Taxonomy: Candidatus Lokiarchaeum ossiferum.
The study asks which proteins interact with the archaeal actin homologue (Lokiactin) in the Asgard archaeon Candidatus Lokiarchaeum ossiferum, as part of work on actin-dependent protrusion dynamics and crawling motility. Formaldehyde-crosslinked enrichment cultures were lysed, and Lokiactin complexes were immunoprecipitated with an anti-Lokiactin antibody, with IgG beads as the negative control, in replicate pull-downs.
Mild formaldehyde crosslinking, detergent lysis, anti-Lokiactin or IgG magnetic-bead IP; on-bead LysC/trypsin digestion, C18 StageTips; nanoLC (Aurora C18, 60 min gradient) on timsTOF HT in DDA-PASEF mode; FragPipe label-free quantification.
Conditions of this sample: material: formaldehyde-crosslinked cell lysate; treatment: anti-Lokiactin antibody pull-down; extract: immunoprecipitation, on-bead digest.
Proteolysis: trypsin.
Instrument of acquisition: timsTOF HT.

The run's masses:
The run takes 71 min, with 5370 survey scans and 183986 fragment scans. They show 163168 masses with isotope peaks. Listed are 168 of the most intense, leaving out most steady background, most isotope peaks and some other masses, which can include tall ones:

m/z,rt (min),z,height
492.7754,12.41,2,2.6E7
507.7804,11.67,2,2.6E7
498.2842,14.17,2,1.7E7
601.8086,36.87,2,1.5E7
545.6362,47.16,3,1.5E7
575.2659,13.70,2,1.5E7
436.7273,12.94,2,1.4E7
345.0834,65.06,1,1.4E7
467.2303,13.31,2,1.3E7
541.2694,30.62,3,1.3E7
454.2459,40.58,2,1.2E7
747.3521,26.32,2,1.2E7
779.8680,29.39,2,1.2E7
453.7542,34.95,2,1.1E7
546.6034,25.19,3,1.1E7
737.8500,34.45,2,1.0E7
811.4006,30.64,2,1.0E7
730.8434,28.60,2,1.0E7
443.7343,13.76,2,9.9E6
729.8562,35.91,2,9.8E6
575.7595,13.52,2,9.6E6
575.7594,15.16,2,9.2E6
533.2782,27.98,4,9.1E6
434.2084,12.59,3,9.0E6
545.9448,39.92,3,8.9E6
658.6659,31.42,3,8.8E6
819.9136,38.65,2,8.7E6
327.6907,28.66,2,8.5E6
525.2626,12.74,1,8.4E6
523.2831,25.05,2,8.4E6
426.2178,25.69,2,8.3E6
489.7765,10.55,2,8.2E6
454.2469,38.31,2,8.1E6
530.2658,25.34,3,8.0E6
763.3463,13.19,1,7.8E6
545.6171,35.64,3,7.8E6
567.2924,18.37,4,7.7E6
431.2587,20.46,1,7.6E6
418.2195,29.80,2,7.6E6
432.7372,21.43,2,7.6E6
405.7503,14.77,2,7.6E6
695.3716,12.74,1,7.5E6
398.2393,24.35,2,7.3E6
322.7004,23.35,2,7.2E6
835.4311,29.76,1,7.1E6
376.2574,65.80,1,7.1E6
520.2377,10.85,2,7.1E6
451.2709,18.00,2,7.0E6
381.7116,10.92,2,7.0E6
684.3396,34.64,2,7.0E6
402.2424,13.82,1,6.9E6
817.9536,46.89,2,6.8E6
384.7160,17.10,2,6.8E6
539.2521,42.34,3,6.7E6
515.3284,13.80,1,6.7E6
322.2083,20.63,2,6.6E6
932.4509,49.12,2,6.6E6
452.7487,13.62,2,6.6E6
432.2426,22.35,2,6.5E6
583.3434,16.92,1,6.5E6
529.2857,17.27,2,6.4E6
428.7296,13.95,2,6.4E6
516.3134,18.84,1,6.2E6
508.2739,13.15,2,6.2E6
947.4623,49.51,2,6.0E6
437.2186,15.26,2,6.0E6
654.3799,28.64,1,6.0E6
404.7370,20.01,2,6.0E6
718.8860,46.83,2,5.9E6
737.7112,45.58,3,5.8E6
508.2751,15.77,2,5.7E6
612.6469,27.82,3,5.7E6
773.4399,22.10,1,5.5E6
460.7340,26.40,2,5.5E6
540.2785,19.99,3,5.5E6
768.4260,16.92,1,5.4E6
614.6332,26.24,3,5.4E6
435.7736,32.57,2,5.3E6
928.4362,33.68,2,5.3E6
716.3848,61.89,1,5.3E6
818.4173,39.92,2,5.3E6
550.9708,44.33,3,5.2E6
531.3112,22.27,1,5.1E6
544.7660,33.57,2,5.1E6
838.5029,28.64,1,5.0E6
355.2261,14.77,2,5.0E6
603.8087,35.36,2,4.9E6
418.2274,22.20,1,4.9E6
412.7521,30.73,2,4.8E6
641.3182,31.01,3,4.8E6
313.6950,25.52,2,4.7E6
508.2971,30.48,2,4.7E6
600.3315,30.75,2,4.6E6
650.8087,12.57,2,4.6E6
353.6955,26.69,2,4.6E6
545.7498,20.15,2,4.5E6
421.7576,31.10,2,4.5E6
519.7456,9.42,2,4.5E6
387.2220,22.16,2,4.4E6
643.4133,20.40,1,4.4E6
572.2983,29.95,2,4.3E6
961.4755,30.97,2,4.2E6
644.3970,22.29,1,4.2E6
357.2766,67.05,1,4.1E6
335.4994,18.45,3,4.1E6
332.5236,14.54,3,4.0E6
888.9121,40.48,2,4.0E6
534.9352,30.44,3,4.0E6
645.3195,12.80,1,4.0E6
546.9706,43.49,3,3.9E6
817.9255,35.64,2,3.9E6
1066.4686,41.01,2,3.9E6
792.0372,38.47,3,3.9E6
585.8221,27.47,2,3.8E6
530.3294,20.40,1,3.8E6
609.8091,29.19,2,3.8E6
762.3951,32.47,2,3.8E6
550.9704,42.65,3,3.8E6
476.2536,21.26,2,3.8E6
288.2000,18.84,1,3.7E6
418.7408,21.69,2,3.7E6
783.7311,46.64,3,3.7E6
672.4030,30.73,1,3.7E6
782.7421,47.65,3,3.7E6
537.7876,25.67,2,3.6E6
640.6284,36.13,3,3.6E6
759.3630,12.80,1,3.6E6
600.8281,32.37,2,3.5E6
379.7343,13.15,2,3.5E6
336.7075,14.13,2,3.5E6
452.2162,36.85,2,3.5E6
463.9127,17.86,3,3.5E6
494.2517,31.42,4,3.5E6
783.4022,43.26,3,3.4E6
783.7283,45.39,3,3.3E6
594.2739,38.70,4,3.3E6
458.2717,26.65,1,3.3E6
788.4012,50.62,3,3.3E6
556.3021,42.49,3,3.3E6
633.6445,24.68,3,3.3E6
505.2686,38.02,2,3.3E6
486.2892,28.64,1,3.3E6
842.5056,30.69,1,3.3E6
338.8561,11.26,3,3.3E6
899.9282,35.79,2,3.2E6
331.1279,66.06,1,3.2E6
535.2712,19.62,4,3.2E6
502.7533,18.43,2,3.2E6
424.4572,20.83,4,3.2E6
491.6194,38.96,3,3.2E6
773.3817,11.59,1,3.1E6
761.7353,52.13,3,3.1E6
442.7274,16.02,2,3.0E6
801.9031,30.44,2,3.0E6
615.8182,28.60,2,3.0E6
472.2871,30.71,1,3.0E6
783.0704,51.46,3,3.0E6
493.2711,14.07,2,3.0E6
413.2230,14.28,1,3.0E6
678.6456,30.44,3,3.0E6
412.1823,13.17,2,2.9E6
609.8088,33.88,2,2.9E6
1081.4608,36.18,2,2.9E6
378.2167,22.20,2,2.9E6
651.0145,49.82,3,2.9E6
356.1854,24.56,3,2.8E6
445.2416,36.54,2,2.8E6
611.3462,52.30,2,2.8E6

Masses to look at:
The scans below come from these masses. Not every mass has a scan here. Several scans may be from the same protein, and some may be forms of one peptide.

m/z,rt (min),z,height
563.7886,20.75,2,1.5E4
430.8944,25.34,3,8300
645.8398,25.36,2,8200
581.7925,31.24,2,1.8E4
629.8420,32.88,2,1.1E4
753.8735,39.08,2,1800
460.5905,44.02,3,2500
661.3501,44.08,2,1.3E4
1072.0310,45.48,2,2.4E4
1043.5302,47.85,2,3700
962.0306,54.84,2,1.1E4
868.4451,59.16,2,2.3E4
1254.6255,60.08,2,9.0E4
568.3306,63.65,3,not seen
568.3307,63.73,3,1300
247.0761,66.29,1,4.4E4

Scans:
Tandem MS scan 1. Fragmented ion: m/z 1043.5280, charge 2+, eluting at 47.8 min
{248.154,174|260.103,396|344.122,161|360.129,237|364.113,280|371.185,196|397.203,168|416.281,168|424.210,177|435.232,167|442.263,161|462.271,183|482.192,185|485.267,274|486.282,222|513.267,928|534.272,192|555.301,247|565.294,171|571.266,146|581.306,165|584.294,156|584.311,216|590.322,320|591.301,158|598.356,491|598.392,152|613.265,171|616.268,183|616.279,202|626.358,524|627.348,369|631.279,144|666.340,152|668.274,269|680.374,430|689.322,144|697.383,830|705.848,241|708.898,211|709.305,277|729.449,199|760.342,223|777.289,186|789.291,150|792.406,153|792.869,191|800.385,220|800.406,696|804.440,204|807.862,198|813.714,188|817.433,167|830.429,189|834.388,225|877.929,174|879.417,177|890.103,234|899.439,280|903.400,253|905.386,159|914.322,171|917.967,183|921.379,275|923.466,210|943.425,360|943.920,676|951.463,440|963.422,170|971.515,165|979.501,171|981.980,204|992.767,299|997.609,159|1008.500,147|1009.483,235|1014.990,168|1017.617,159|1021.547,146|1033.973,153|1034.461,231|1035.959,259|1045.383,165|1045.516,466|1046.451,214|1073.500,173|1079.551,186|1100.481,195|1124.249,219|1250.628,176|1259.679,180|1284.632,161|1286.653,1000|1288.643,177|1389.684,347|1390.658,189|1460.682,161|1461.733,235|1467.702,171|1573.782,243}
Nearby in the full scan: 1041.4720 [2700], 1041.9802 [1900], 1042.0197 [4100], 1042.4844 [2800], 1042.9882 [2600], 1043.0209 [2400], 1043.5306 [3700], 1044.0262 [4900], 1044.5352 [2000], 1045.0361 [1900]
Candidate: ALGGDVIACPADVTNVEQVSK, 25%
Interpreted peaks: 485.27 = a6, 513.27 = b6, 590.32 = y5, 598.36 = a7, 626.36 = b7, 697.38 = b8, 800.41 = b9, 951.46 = y19²⁺, 1286.65 = y12, 1389.68 = y13, 1460.68 = y14, 1573.78 = y15

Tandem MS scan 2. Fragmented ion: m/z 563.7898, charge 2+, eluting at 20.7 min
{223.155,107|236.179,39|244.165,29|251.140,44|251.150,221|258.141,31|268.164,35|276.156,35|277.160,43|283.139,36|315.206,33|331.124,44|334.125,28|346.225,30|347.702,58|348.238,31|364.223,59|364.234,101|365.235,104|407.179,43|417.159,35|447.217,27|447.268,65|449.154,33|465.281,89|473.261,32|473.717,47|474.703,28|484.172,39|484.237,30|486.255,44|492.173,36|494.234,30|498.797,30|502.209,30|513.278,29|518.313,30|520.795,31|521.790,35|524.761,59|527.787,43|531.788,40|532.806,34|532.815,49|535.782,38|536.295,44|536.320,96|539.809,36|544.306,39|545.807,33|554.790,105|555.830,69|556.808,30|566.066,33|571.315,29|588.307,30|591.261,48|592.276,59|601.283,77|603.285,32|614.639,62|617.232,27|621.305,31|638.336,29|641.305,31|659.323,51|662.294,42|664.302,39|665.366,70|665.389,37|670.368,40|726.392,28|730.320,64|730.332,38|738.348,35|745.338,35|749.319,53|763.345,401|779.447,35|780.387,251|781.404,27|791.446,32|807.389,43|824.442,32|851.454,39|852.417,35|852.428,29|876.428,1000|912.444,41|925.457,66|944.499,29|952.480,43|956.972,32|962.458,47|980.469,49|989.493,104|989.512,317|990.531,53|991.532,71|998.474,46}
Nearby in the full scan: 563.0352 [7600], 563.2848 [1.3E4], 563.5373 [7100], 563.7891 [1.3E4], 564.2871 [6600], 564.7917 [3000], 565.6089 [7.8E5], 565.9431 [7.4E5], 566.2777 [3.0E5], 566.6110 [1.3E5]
Candidate: HLITAEDAEK, 99%
Interpreted peaks: 223.16 = a2, 251.15 = b2, 276.16 = y2, 346.23 = b3-H2O, 364.23 = b3, 417.16 = TAED internal, 447.27 = b4-H2O, 465.28 = b4, 486.26 = y9-H2O²⁺, 518.31 = b5-H2O, 536.32 = b5, 554.79 = precursor-H2O²⁺, 591.26 = y5, 662.29 = y6, 665.37 = b6, 745.34 = y7-H2O, 763.35 = y7, 780.39 = b7, 876.43 = y8, 962.46 = b9-H2O, 980.47 = b9, 989.51 = y9

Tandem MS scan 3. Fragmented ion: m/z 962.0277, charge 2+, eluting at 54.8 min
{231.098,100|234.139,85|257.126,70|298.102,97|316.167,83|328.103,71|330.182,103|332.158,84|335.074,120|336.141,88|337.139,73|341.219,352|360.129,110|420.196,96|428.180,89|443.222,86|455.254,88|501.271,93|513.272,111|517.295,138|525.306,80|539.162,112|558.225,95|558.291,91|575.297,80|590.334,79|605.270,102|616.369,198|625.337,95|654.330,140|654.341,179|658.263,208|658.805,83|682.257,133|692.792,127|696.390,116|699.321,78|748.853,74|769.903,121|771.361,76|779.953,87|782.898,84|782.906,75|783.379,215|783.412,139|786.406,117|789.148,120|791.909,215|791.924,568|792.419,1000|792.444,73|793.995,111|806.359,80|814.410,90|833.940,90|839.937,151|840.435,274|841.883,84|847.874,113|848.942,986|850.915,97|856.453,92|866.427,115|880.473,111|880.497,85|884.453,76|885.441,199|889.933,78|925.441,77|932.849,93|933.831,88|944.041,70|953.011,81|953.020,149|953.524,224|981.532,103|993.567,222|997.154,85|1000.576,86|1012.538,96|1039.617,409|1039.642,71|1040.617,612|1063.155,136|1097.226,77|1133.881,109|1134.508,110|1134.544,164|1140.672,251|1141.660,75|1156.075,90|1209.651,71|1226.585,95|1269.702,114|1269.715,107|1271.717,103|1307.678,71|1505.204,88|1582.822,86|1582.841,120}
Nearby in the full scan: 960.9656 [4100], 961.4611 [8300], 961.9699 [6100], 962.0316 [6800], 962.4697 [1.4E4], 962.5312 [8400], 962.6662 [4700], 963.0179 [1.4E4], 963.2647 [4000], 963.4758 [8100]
Candidate: IINPSEETPVNIVQELK, 99%
Interpreted peaks: 341.22 = b3, 428.18 = NPSE internal, 517.30 = y4, 525.31 = b5, 616.37 = y5, 654.34 = b6, 782.91 = y14-H2O²⁺, 783.38 = b7, 783.41 = y14-NH3²⁺, 791.92 = y14²⁺, 792.42 = y14²⁺ iso1, 839.94 = y15-H2O²⁺, 840.44 = y15-NH3²⁺, 848.94 = y15²⁺, 866.43 = b8-H2O, 884.45 = b8, 953.02 = precursor-H2O²⁺, 953.52 = precursor-NH3²⁺, 1039.62 = y9, 1140.67 = y10, 1269.70 = y11, 1307.68 = b12, 1582.84 = y14

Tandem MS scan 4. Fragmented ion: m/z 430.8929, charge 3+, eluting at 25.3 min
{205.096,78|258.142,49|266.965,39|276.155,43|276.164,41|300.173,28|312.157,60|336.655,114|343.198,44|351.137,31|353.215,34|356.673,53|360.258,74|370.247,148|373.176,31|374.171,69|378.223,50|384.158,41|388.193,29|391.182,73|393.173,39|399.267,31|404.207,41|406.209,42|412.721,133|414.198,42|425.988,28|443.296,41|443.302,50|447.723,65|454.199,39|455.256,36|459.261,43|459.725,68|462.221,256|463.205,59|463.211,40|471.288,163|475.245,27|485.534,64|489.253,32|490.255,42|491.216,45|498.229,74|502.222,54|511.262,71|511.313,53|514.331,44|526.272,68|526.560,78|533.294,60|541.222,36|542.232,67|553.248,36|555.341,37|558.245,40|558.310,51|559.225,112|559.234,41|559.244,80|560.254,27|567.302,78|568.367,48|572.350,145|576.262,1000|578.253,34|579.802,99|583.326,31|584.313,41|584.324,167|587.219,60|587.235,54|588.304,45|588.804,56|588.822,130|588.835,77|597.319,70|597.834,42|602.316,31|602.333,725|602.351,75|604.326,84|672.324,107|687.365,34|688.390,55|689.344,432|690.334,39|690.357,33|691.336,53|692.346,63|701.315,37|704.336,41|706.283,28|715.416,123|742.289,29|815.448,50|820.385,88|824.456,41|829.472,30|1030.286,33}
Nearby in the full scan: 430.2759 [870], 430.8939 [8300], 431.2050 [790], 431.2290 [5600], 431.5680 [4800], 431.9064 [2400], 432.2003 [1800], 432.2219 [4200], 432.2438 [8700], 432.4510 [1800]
Candidate: KQITMLNADEK, 99%
Interpreted peaks: 258.14 = y2-H2O, 276.16 = y2, 343.20 = QIT internal, 353.22 = b3-NH3, 370.25 = b3, 373.18 = y3-H2O, 391.18 = y3, 414.20 = LNAD internal, 443.30 = a4, 459.26 = ITML internal, 462.22 = y4, 471.29 = b4, 558.25 = y5-H2O, 559.23 = y5-NH3, 576.26 = y5, 584.32 = b5-H2O, 602.33 = b5, 672.32 = y6-NH3, 689.34 = y6, 715.42 = b6, 820.39 = y7

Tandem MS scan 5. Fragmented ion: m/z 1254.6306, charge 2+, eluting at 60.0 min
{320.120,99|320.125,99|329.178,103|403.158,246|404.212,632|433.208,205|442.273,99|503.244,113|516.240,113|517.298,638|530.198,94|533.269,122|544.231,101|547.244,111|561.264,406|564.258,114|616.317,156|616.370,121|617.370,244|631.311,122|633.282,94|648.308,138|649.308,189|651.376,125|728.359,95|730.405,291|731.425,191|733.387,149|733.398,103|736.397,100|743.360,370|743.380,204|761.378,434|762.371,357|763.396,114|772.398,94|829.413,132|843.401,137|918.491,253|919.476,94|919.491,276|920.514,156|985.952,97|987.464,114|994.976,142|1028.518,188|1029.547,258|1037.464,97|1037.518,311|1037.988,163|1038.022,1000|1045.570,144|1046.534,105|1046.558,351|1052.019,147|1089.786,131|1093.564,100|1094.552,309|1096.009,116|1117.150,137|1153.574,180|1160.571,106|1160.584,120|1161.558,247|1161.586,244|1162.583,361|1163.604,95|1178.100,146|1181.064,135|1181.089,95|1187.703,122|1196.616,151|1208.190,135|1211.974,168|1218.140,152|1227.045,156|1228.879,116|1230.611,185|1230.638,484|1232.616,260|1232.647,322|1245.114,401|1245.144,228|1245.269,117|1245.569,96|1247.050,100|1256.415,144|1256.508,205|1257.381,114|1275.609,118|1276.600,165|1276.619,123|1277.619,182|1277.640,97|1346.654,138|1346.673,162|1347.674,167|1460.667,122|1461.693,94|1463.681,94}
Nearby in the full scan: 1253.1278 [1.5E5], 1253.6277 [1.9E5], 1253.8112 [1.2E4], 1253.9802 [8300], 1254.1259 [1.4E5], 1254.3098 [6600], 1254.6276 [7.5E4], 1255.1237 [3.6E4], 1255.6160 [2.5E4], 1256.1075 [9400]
Candidate: YYEFKVKSN(deam)STNSSQDAIIVGR with an M+1 precursor, 15%; or YYEFKVKSNSTNSSQDAIIVGR with an M+2 precursor, 10%; or YYEFKVKSNSTNSSQ(deam)DAIIVGR with an M+1 precursor, 5%
Interpreted peaks under the best match: 1028.52 = b8-NH3, 1045.57 = y10, 1160.57 = b9, 1163.60 = y21-H2O²⁺, 1245.11 = precursor-H2O²⁺, 1347.67 = y13

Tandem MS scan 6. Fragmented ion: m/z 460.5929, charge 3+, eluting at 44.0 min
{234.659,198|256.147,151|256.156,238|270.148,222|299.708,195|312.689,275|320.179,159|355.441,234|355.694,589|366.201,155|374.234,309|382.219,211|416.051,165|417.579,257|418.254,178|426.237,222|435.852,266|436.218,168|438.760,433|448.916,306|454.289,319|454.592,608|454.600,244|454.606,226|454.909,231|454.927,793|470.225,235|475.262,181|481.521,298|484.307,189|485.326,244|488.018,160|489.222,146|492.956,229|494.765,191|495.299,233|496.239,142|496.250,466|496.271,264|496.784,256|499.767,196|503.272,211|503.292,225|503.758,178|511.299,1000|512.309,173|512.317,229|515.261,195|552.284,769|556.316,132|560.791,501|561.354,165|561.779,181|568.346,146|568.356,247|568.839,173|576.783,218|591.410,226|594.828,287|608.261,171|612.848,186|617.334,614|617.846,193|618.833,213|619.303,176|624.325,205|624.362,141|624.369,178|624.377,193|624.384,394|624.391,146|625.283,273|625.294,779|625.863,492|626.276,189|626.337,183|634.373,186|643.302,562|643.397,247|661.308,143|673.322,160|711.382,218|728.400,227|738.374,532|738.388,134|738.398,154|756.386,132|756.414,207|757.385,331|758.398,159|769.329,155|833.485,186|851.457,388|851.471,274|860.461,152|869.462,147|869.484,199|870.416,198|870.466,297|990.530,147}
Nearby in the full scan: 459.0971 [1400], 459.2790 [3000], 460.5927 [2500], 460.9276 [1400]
Candidate: EDLREILHNIK, 99%
Interpreted peaks: 256.16 = y4²⁺, 374.23 = y3, 417.58 = y10³⁺, 426.24 = b7-H2O²⁺, 454.59 = precursor-H2O³⁺, 454.91 = precursor-NH3³⁺, 494.77 = b8-H2O²⁺, 496.25 = b4-H2O, 503.29 = y8-NH3²⁺, 511.30 = y4, 512.32 = LREI internal, 552.28 = b9-NH3²⁺, 560.79 = b9²⁺, 568.36 = y9²⁺, 617.33 = b10²⁺, 624.38 = y5, 625.29 = b5-H2O, 625.86 = y10²⁺, 626.28 = b5-NH3, 643.30 = b5, 738.37 = b6-H2O, 756.39 = b6, 851.46 = b7-H2O, 869.46 = b7

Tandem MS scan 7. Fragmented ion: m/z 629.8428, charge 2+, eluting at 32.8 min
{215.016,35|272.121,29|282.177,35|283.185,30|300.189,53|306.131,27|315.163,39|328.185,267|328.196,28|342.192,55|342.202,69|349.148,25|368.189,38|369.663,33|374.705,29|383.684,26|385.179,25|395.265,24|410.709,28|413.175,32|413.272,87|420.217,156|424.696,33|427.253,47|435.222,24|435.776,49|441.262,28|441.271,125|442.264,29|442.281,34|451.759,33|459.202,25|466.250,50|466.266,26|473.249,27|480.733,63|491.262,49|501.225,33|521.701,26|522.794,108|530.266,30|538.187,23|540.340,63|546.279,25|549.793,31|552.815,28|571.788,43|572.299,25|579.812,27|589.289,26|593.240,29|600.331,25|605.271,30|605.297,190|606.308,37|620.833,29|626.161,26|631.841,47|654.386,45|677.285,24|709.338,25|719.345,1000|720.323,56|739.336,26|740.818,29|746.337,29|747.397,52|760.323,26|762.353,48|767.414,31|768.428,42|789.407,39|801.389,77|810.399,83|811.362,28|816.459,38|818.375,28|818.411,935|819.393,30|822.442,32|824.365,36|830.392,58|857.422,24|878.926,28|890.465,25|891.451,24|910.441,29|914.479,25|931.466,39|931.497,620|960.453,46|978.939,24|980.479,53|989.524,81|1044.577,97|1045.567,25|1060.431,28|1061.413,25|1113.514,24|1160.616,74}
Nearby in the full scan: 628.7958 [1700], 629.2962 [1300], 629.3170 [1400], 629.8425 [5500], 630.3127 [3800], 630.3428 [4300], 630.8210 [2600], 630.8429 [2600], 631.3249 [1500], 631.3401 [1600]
Candidate: VDILVNNAGTSR, 99%
Interpreted peaks: 300.19 = a3, 328.19 = b3, 342.20 = DIL internal, 420.22 = y4, 441.27 = b4, 466.25 = y9²⁺, 473.25 = y5-H2O, 491.26 = y5, 522.79 = y10²⁺, 540.34 = b5, 571.79 = y11-NH3²⁺, 605.30 = y6, 620.83 = precursor-H2O²⁺, 654.39 = b6, 719.35 = y7, 768.43 = b7, 801.39 = y8-NH3, 818.41 = y8, 822.44 = b8-NH3, 914.48 = y9-NH3, 931.50 = y9, 1044.58 = y10

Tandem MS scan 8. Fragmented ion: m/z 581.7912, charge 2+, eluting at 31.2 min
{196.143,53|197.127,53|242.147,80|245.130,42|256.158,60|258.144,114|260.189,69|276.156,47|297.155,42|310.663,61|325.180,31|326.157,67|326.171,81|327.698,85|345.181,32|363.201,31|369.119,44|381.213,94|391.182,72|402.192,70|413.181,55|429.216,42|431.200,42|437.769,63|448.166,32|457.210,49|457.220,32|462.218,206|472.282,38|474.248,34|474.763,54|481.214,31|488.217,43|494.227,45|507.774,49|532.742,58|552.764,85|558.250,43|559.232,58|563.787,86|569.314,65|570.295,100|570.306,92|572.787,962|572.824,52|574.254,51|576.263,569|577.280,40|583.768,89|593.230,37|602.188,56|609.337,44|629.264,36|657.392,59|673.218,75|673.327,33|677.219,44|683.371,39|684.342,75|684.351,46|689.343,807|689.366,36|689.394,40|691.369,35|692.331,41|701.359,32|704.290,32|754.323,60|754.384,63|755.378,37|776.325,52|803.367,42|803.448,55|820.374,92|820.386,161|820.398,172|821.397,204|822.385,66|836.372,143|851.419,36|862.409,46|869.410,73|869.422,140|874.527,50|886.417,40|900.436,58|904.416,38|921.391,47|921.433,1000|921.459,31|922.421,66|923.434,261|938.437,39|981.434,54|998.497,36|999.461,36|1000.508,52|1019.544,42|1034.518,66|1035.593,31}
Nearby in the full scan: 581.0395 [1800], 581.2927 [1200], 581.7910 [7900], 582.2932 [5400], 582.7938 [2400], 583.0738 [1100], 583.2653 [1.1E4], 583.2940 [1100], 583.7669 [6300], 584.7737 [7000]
Compared with scan 4, the neutral mass is about 128.09 Da lighter. Shared peaks include that scan's y2, y3, y4, y5, y6 and y7.
Candidate: QITMLNADEK, 99%
Interpreted peaks: 242.15 = b2, 245.13 = ML internal, 258.14 = y2-H2O, 276.16 = y2, 326.17 = b3-NH3, 345.18 = y6²⁺, 391.18 = y3, 457.21 = b4-NH3, 462.22 = y4, 558.25 = y5-H2O, 559.23 = y5-NH3, 569.31 = b5-H2O, 570.30 = b5-NH3, 572.79 = precursor-H2O²⁺, 576.26 = y5, 684.34 = b6-NH3, 689.34 = y6, 701.36 = b6, 754.38 = b7-H2O, 755.38 = b7-NH3, 803.37 = y7-NH3, 820.39 = y7, 869.42 = b8-H2O, 904.42 = y8-NH3, 921.43 = y8, 1034.52 = y9

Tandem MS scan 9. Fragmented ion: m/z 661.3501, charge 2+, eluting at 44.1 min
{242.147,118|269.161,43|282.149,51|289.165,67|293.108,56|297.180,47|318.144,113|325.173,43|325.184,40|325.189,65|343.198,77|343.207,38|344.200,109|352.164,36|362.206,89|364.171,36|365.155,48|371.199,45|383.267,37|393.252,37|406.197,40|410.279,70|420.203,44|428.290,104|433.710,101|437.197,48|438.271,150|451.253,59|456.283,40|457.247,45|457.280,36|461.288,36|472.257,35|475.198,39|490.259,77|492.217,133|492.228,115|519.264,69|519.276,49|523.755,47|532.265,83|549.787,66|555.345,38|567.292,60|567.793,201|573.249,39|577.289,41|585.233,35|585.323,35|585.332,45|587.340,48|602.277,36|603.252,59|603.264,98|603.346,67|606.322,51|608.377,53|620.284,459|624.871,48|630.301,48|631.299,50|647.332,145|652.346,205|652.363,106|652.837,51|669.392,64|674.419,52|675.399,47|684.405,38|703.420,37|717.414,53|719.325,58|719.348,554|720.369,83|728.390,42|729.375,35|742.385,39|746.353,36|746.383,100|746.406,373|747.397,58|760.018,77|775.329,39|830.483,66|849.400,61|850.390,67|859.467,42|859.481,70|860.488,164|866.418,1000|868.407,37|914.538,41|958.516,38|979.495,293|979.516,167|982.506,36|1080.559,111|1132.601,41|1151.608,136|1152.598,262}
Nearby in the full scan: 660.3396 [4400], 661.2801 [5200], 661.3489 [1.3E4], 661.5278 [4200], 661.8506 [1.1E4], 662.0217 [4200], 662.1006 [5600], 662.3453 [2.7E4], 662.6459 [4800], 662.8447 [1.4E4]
Candidate: GIATLFVQQGC(cam)K, 99%
Interpreted peaks: 242.15 = b3, 325.19 = b4-H2O, 343.20 = b4, 344.20 = TLF-H2O internal, 362.21 = TLF internal, 364.17 = y3, 428.29 = a5, 433.71 = y7²⁺, 438.27 = b5-H2O, 456.28 = b5, 475.20 = y4-NH3, 490.26 = y8²⁺, 492.23 = y4, 532.27 = y9-NH3²⁺, 567.29 = y10-H2O²⁺, 567.79 = y10-NH3²⁺, 585.33 = b6-H2O, 603.25 = y5-NH3, 603.35 = b6, 620.28 = y5, 652.35 = precursor-H2O²⁺, 652.84 = precursor-NH3²⁺, 684.41 = b7-H2O, 719.35 = y6, 830.48 = b8, 849.40 = y7-NH3, 866.42 = y7, 979.50 = y8, 1080.56 = y9, 1151.61 = y10
Probably co-isolated: ATYEIVQVMGGR, charge 2, m/z 662.34; its peaks: 289.17 = y3, 420.20 = y4, 519.28 = y5, 647.33 = y6, 746.41 = y7, 859.48 = y8

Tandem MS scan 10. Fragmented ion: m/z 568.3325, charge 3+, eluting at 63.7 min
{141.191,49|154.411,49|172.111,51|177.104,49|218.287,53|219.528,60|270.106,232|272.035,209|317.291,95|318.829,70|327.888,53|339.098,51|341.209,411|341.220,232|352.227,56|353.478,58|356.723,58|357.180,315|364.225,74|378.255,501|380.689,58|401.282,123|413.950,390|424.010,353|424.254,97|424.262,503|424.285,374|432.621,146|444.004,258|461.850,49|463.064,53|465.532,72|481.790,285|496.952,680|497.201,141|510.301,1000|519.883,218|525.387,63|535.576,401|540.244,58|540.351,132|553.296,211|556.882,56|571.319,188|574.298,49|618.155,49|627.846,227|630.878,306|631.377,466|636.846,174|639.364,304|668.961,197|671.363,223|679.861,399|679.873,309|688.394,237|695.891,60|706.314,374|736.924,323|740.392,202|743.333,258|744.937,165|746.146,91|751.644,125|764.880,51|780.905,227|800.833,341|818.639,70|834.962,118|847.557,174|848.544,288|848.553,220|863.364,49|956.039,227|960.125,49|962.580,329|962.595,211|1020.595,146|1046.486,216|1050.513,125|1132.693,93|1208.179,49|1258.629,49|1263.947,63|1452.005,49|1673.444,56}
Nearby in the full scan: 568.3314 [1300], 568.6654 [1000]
Candidate: TIIDQIGDPIVHLLR, 99%
Interpreted peaks: 357.18 = IDQ internal, 401.28 = y3, 424.29 = y7²⁺, 481.79 = y8²⁺, 510.30 = y9²⁺, 553.30 = b5-H2O, 571.32 = b5, 630.88 = y11²⁺, 631.38 = y11²⁺ iso1, 679.87 = y12-NH3²⁺, 688.39 = y12²⁺, 744.94 = y13²⁺, 847.56 = y7, 962.58 = y8, 1132.69 = y10

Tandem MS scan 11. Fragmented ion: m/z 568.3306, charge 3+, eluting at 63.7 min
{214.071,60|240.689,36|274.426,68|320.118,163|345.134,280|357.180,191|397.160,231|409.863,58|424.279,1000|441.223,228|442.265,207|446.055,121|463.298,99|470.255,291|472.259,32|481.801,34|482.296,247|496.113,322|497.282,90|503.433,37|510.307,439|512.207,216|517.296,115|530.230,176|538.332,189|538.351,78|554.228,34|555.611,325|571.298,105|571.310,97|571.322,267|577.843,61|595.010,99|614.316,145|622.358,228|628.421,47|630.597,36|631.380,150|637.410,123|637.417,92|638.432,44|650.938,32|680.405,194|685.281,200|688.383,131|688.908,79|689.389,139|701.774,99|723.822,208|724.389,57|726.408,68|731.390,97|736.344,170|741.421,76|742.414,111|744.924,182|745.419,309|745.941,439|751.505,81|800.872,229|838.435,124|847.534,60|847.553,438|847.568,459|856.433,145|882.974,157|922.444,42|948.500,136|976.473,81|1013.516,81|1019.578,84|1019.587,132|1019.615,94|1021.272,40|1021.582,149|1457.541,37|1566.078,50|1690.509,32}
The same precursor as scan 10 and at about the same time. Shared peaks include scan 10's b5, y7, y7²⁺, y8²⁺, y9²⁺, y12²⁺ and y13²⁺.
Candidate: TIIDQIGDPIVHLLR, 99%
Interpreted peaks: 357.18 = IDQ internal, 424.28 = y7²⁺, 481.80 = y8²⁺, 510.31 = y9²⁺, 538.35 = y4, 571.31 = b5, 622.36 = y11-NH3²⁺, 637.42 = y5, 688.38 = y12²⁺, 724.39 = b7-NH3, 741.42 = b7, 744.92 = y13²⁺, 745.42 = y13²⁺ iso1, 838.44 = b8-H2O, 847.55 = y7, 856.43 = b8, 1019.59 = y9

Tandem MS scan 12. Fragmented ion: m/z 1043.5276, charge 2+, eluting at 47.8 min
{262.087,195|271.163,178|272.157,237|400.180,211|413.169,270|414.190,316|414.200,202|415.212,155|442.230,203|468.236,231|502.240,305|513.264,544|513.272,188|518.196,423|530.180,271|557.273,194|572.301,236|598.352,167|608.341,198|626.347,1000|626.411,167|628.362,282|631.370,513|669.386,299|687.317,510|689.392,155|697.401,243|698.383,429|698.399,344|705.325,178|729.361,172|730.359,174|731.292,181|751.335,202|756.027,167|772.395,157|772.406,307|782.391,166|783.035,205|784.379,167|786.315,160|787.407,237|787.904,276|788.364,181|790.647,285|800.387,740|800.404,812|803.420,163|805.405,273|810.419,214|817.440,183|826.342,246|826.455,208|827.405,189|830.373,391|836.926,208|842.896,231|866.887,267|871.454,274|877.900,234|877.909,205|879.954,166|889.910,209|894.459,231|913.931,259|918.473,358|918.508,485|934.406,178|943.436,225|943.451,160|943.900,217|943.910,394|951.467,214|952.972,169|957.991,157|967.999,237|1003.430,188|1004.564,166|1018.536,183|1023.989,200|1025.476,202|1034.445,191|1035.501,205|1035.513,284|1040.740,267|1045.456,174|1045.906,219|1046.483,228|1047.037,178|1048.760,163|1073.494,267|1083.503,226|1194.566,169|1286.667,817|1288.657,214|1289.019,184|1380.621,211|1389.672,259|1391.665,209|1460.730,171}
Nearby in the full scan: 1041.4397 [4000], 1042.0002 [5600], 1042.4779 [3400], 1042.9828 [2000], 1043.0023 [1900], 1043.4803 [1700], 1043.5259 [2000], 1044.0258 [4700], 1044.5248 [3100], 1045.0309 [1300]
Candidate: ALGGDVIACPADVTNVEQVSK, 99%
Interpreted peaks: 414.20 = b5, 513.26 = b6, 572.30 = y5-H2O, 608.34 = b7-H2O, 626.35 = b7, 689.39 = y6, 697.40 = b8, 772.41 = a9, 782.39 = b9-H2O, 787.41 = y15²⁺, 787.90 = y15²⁺ iso1, 800.40 = b9, 803.42 = y7, 836.93 = y16²⁺, 894.46 = y17²⁺, 951.47 = y19²⁺, 1083.50 = b12, 1286.67 = y12, 1380.62 = b15-NH3, 1389.67 = y13, 1460.73 = y14

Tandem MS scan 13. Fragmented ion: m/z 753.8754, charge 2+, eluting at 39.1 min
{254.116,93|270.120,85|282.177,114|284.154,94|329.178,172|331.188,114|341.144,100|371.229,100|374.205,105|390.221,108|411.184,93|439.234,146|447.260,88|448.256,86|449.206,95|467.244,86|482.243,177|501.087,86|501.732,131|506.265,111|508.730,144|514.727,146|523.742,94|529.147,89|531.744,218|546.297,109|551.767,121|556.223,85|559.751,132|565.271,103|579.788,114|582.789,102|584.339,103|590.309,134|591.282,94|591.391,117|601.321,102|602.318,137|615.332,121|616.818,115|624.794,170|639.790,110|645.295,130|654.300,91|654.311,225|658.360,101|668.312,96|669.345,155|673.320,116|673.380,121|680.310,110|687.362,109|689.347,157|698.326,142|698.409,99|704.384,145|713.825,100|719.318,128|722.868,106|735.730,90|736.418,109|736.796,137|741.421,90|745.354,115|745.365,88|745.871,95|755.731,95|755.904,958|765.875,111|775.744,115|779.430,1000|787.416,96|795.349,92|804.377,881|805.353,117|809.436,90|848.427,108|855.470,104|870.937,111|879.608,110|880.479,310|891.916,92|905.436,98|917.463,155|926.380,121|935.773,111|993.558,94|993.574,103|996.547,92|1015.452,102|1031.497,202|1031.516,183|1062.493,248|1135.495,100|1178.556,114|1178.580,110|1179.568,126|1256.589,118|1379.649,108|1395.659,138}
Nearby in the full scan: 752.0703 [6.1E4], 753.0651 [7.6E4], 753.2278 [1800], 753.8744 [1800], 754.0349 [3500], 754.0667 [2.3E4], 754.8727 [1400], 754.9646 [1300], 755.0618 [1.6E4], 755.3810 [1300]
Candidate: LSQFNIDENGIEK, 85%
Interpreted peaks: 329.18 = b3, 371.23 = y3-H2O, 645.30 = y11-NH3²⁺, 689.35 = y6, 745.37 = precursor-NH3²⁺, 745.87 = precursor-NH3²⁺ iso1, 804.38 = y7, 917.46 = y8, 1031.50 = y9, 1178.58 = y10

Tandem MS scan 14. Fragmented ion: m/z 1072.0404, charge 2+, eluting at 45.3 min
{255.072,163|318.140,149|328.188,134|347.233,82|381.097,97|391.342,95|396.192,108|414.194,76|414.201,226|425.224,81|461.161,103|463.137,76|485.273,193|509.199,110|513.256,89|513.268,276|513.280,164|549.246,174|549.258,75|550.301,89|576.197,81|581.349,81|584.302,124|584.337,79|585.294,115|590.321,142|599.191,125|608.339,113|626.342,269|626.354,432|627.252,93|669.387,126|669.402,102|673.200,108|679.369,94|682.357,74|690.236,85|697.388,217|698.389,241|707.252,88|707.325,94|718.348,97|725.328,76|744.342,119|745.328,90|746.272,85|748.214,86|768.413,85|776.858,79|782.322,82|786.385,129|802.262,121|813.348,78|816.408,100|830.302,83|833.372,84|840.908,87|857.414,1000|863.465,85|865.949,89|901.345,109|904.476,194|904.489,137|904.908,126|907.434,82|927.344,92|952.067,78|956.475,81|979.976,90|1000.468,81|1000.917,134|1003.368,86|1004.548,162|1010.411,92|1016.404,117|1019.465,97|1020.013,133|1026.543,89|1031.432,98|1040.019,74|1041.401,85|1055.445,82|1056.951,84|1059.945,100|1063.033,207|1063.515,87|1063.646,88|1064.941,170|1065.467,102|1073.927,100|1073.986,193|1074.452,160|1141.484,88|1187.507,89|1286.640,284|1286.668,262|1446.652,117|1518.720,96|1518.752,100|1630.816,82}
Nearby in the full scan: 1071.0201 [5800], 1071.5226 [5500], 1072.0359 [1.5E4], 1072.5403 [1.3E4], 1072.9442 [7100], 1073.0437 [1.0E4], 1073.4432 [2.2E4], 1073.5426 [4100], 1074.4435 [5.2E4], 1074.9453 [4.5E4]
Compared with scan 12, the neutral mass is about 57.03 Da heavier. The peaks in common include scan 12's b5, b6, b7, b8 and y12. Shifted by that mass, divided by the ion's charge: scan 12's b9 to 857.41, y19²⁺ to 979.98.
Candidate: ALGGDVIAC(cam)PADVTNVEQVSK, 90%
Interpreted peaks: 328.19 = DVI internal, 396.19 = b5-H2O, 414.20 = b5, 485.27 = a6, 513.27 = b6, 590.32 = y5, 608.34 = b7-H2O, 626.35 = b7, 679.37 = b8-H2O, 697.39 = b8, 857.41 = b9, 904.48 = y8, 979.98 = y19²⁺, 1063.03 = precursor-H2O²⁺, 1063.52 = precursor-NH3²⁺, 1286.67 = y12, 1630.82 = y15

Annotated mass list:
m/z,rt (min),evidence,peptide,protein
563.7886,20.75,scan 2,HLITAEDAEK,Chemotaxis protein CheA (A0ABY6HMG2)
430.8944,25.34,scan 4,KQITMLNADEK,Uncharacterized protein (A0ABY6HVR2)
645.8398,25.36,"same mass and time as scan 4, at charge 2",KQITMLNADEK,Uncharacterized protein (A0ABY6HVR2)
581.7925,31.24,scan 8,QITMLNADEK,Uncharacterized protein (A0ABY6HVR2)
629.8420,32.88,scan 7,VDILVNNAGTSR,L-rhamnose 1-dehydrogenase (NADP(+)) (A0ABY6HRK1)
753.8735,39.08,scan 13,LSQFNIDENGIEK,Iron-containing alcohol dehydrogenase (A0ABY6I025)
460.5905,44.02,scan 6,EDLREILHNIK,Iron-containing alcohol dehydrogenase (A0ABY6I025)
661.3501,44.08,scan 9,GIATLFVQQGC(cam)K,L-rhamnose 1-dehydrogenase (NADP(+)) (A0ABY6HRK1)
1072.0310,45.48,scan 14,ALGGDVIAC(cam)PADVTNVEQVSK,L-rhamnose 1-dehydrogenase (NADP(+)) (A0ABY6HRK1)
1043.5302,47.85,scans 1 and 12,ALGGDVIACPADVTNVEQVSK,L-rhamnose 1-dehydrogenase (NADP(+)) (A0ABY6HRK1)
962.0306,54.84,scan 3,IINPSEETPVNIVQELK,Myo-inositol-1-phosphate synthase GAPDH-like domain-containing protein (A0ABY6HLP1)
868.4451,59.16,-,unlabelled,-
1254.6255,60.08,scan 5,YYEFKVKSN(deam)STNSSQDAIIVGR with an M+1 precursor (only a guess),"Uncharacterized protein (A0ABY6HVR2), if the peptide is right"
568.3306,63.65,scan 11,TIIDQIGDPIVHLLR,Chemotaxis protein CheA (A0ABY6HMG2)
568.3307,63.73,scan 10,TIIDQIGDPIVHLLR,Chemotaxis protein CheA (A0ABY6HMG2)
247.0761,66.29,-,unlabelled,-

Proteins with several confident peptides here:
- Scans 2, 10 and 11: 2 peptides of Chemotaxis protein CheA (NEF87_000981, A0ABY6HMG2). These scans cover residues 419-433 and 492-501 of its 709 residues.
- Scans 4 and 8: 2 peptides of Uncharacterized protein (NEF87_002732, A0ABY6HVR2). These scans cover residues 119-129 of its 276 residues. Scan 5 may belong here too.
- Scans 6 and 13: 2 peptides of Iron-containing alcohol dehydrogenase (NEF87_004217, A0ABY6I025). These scans cover residues 346-358 and 379-389 of its 389 residues.
- Scans 7, 9, 12 and 14: 3 peptides of L-rhamnose 1-dehydrogenase (NADP(+)) (NEF87_002425, A0ABY6HRK1). These scans cover residues 22-33, 53-73 and 85-96 of its 263 residues. Scan 1 may belong here too.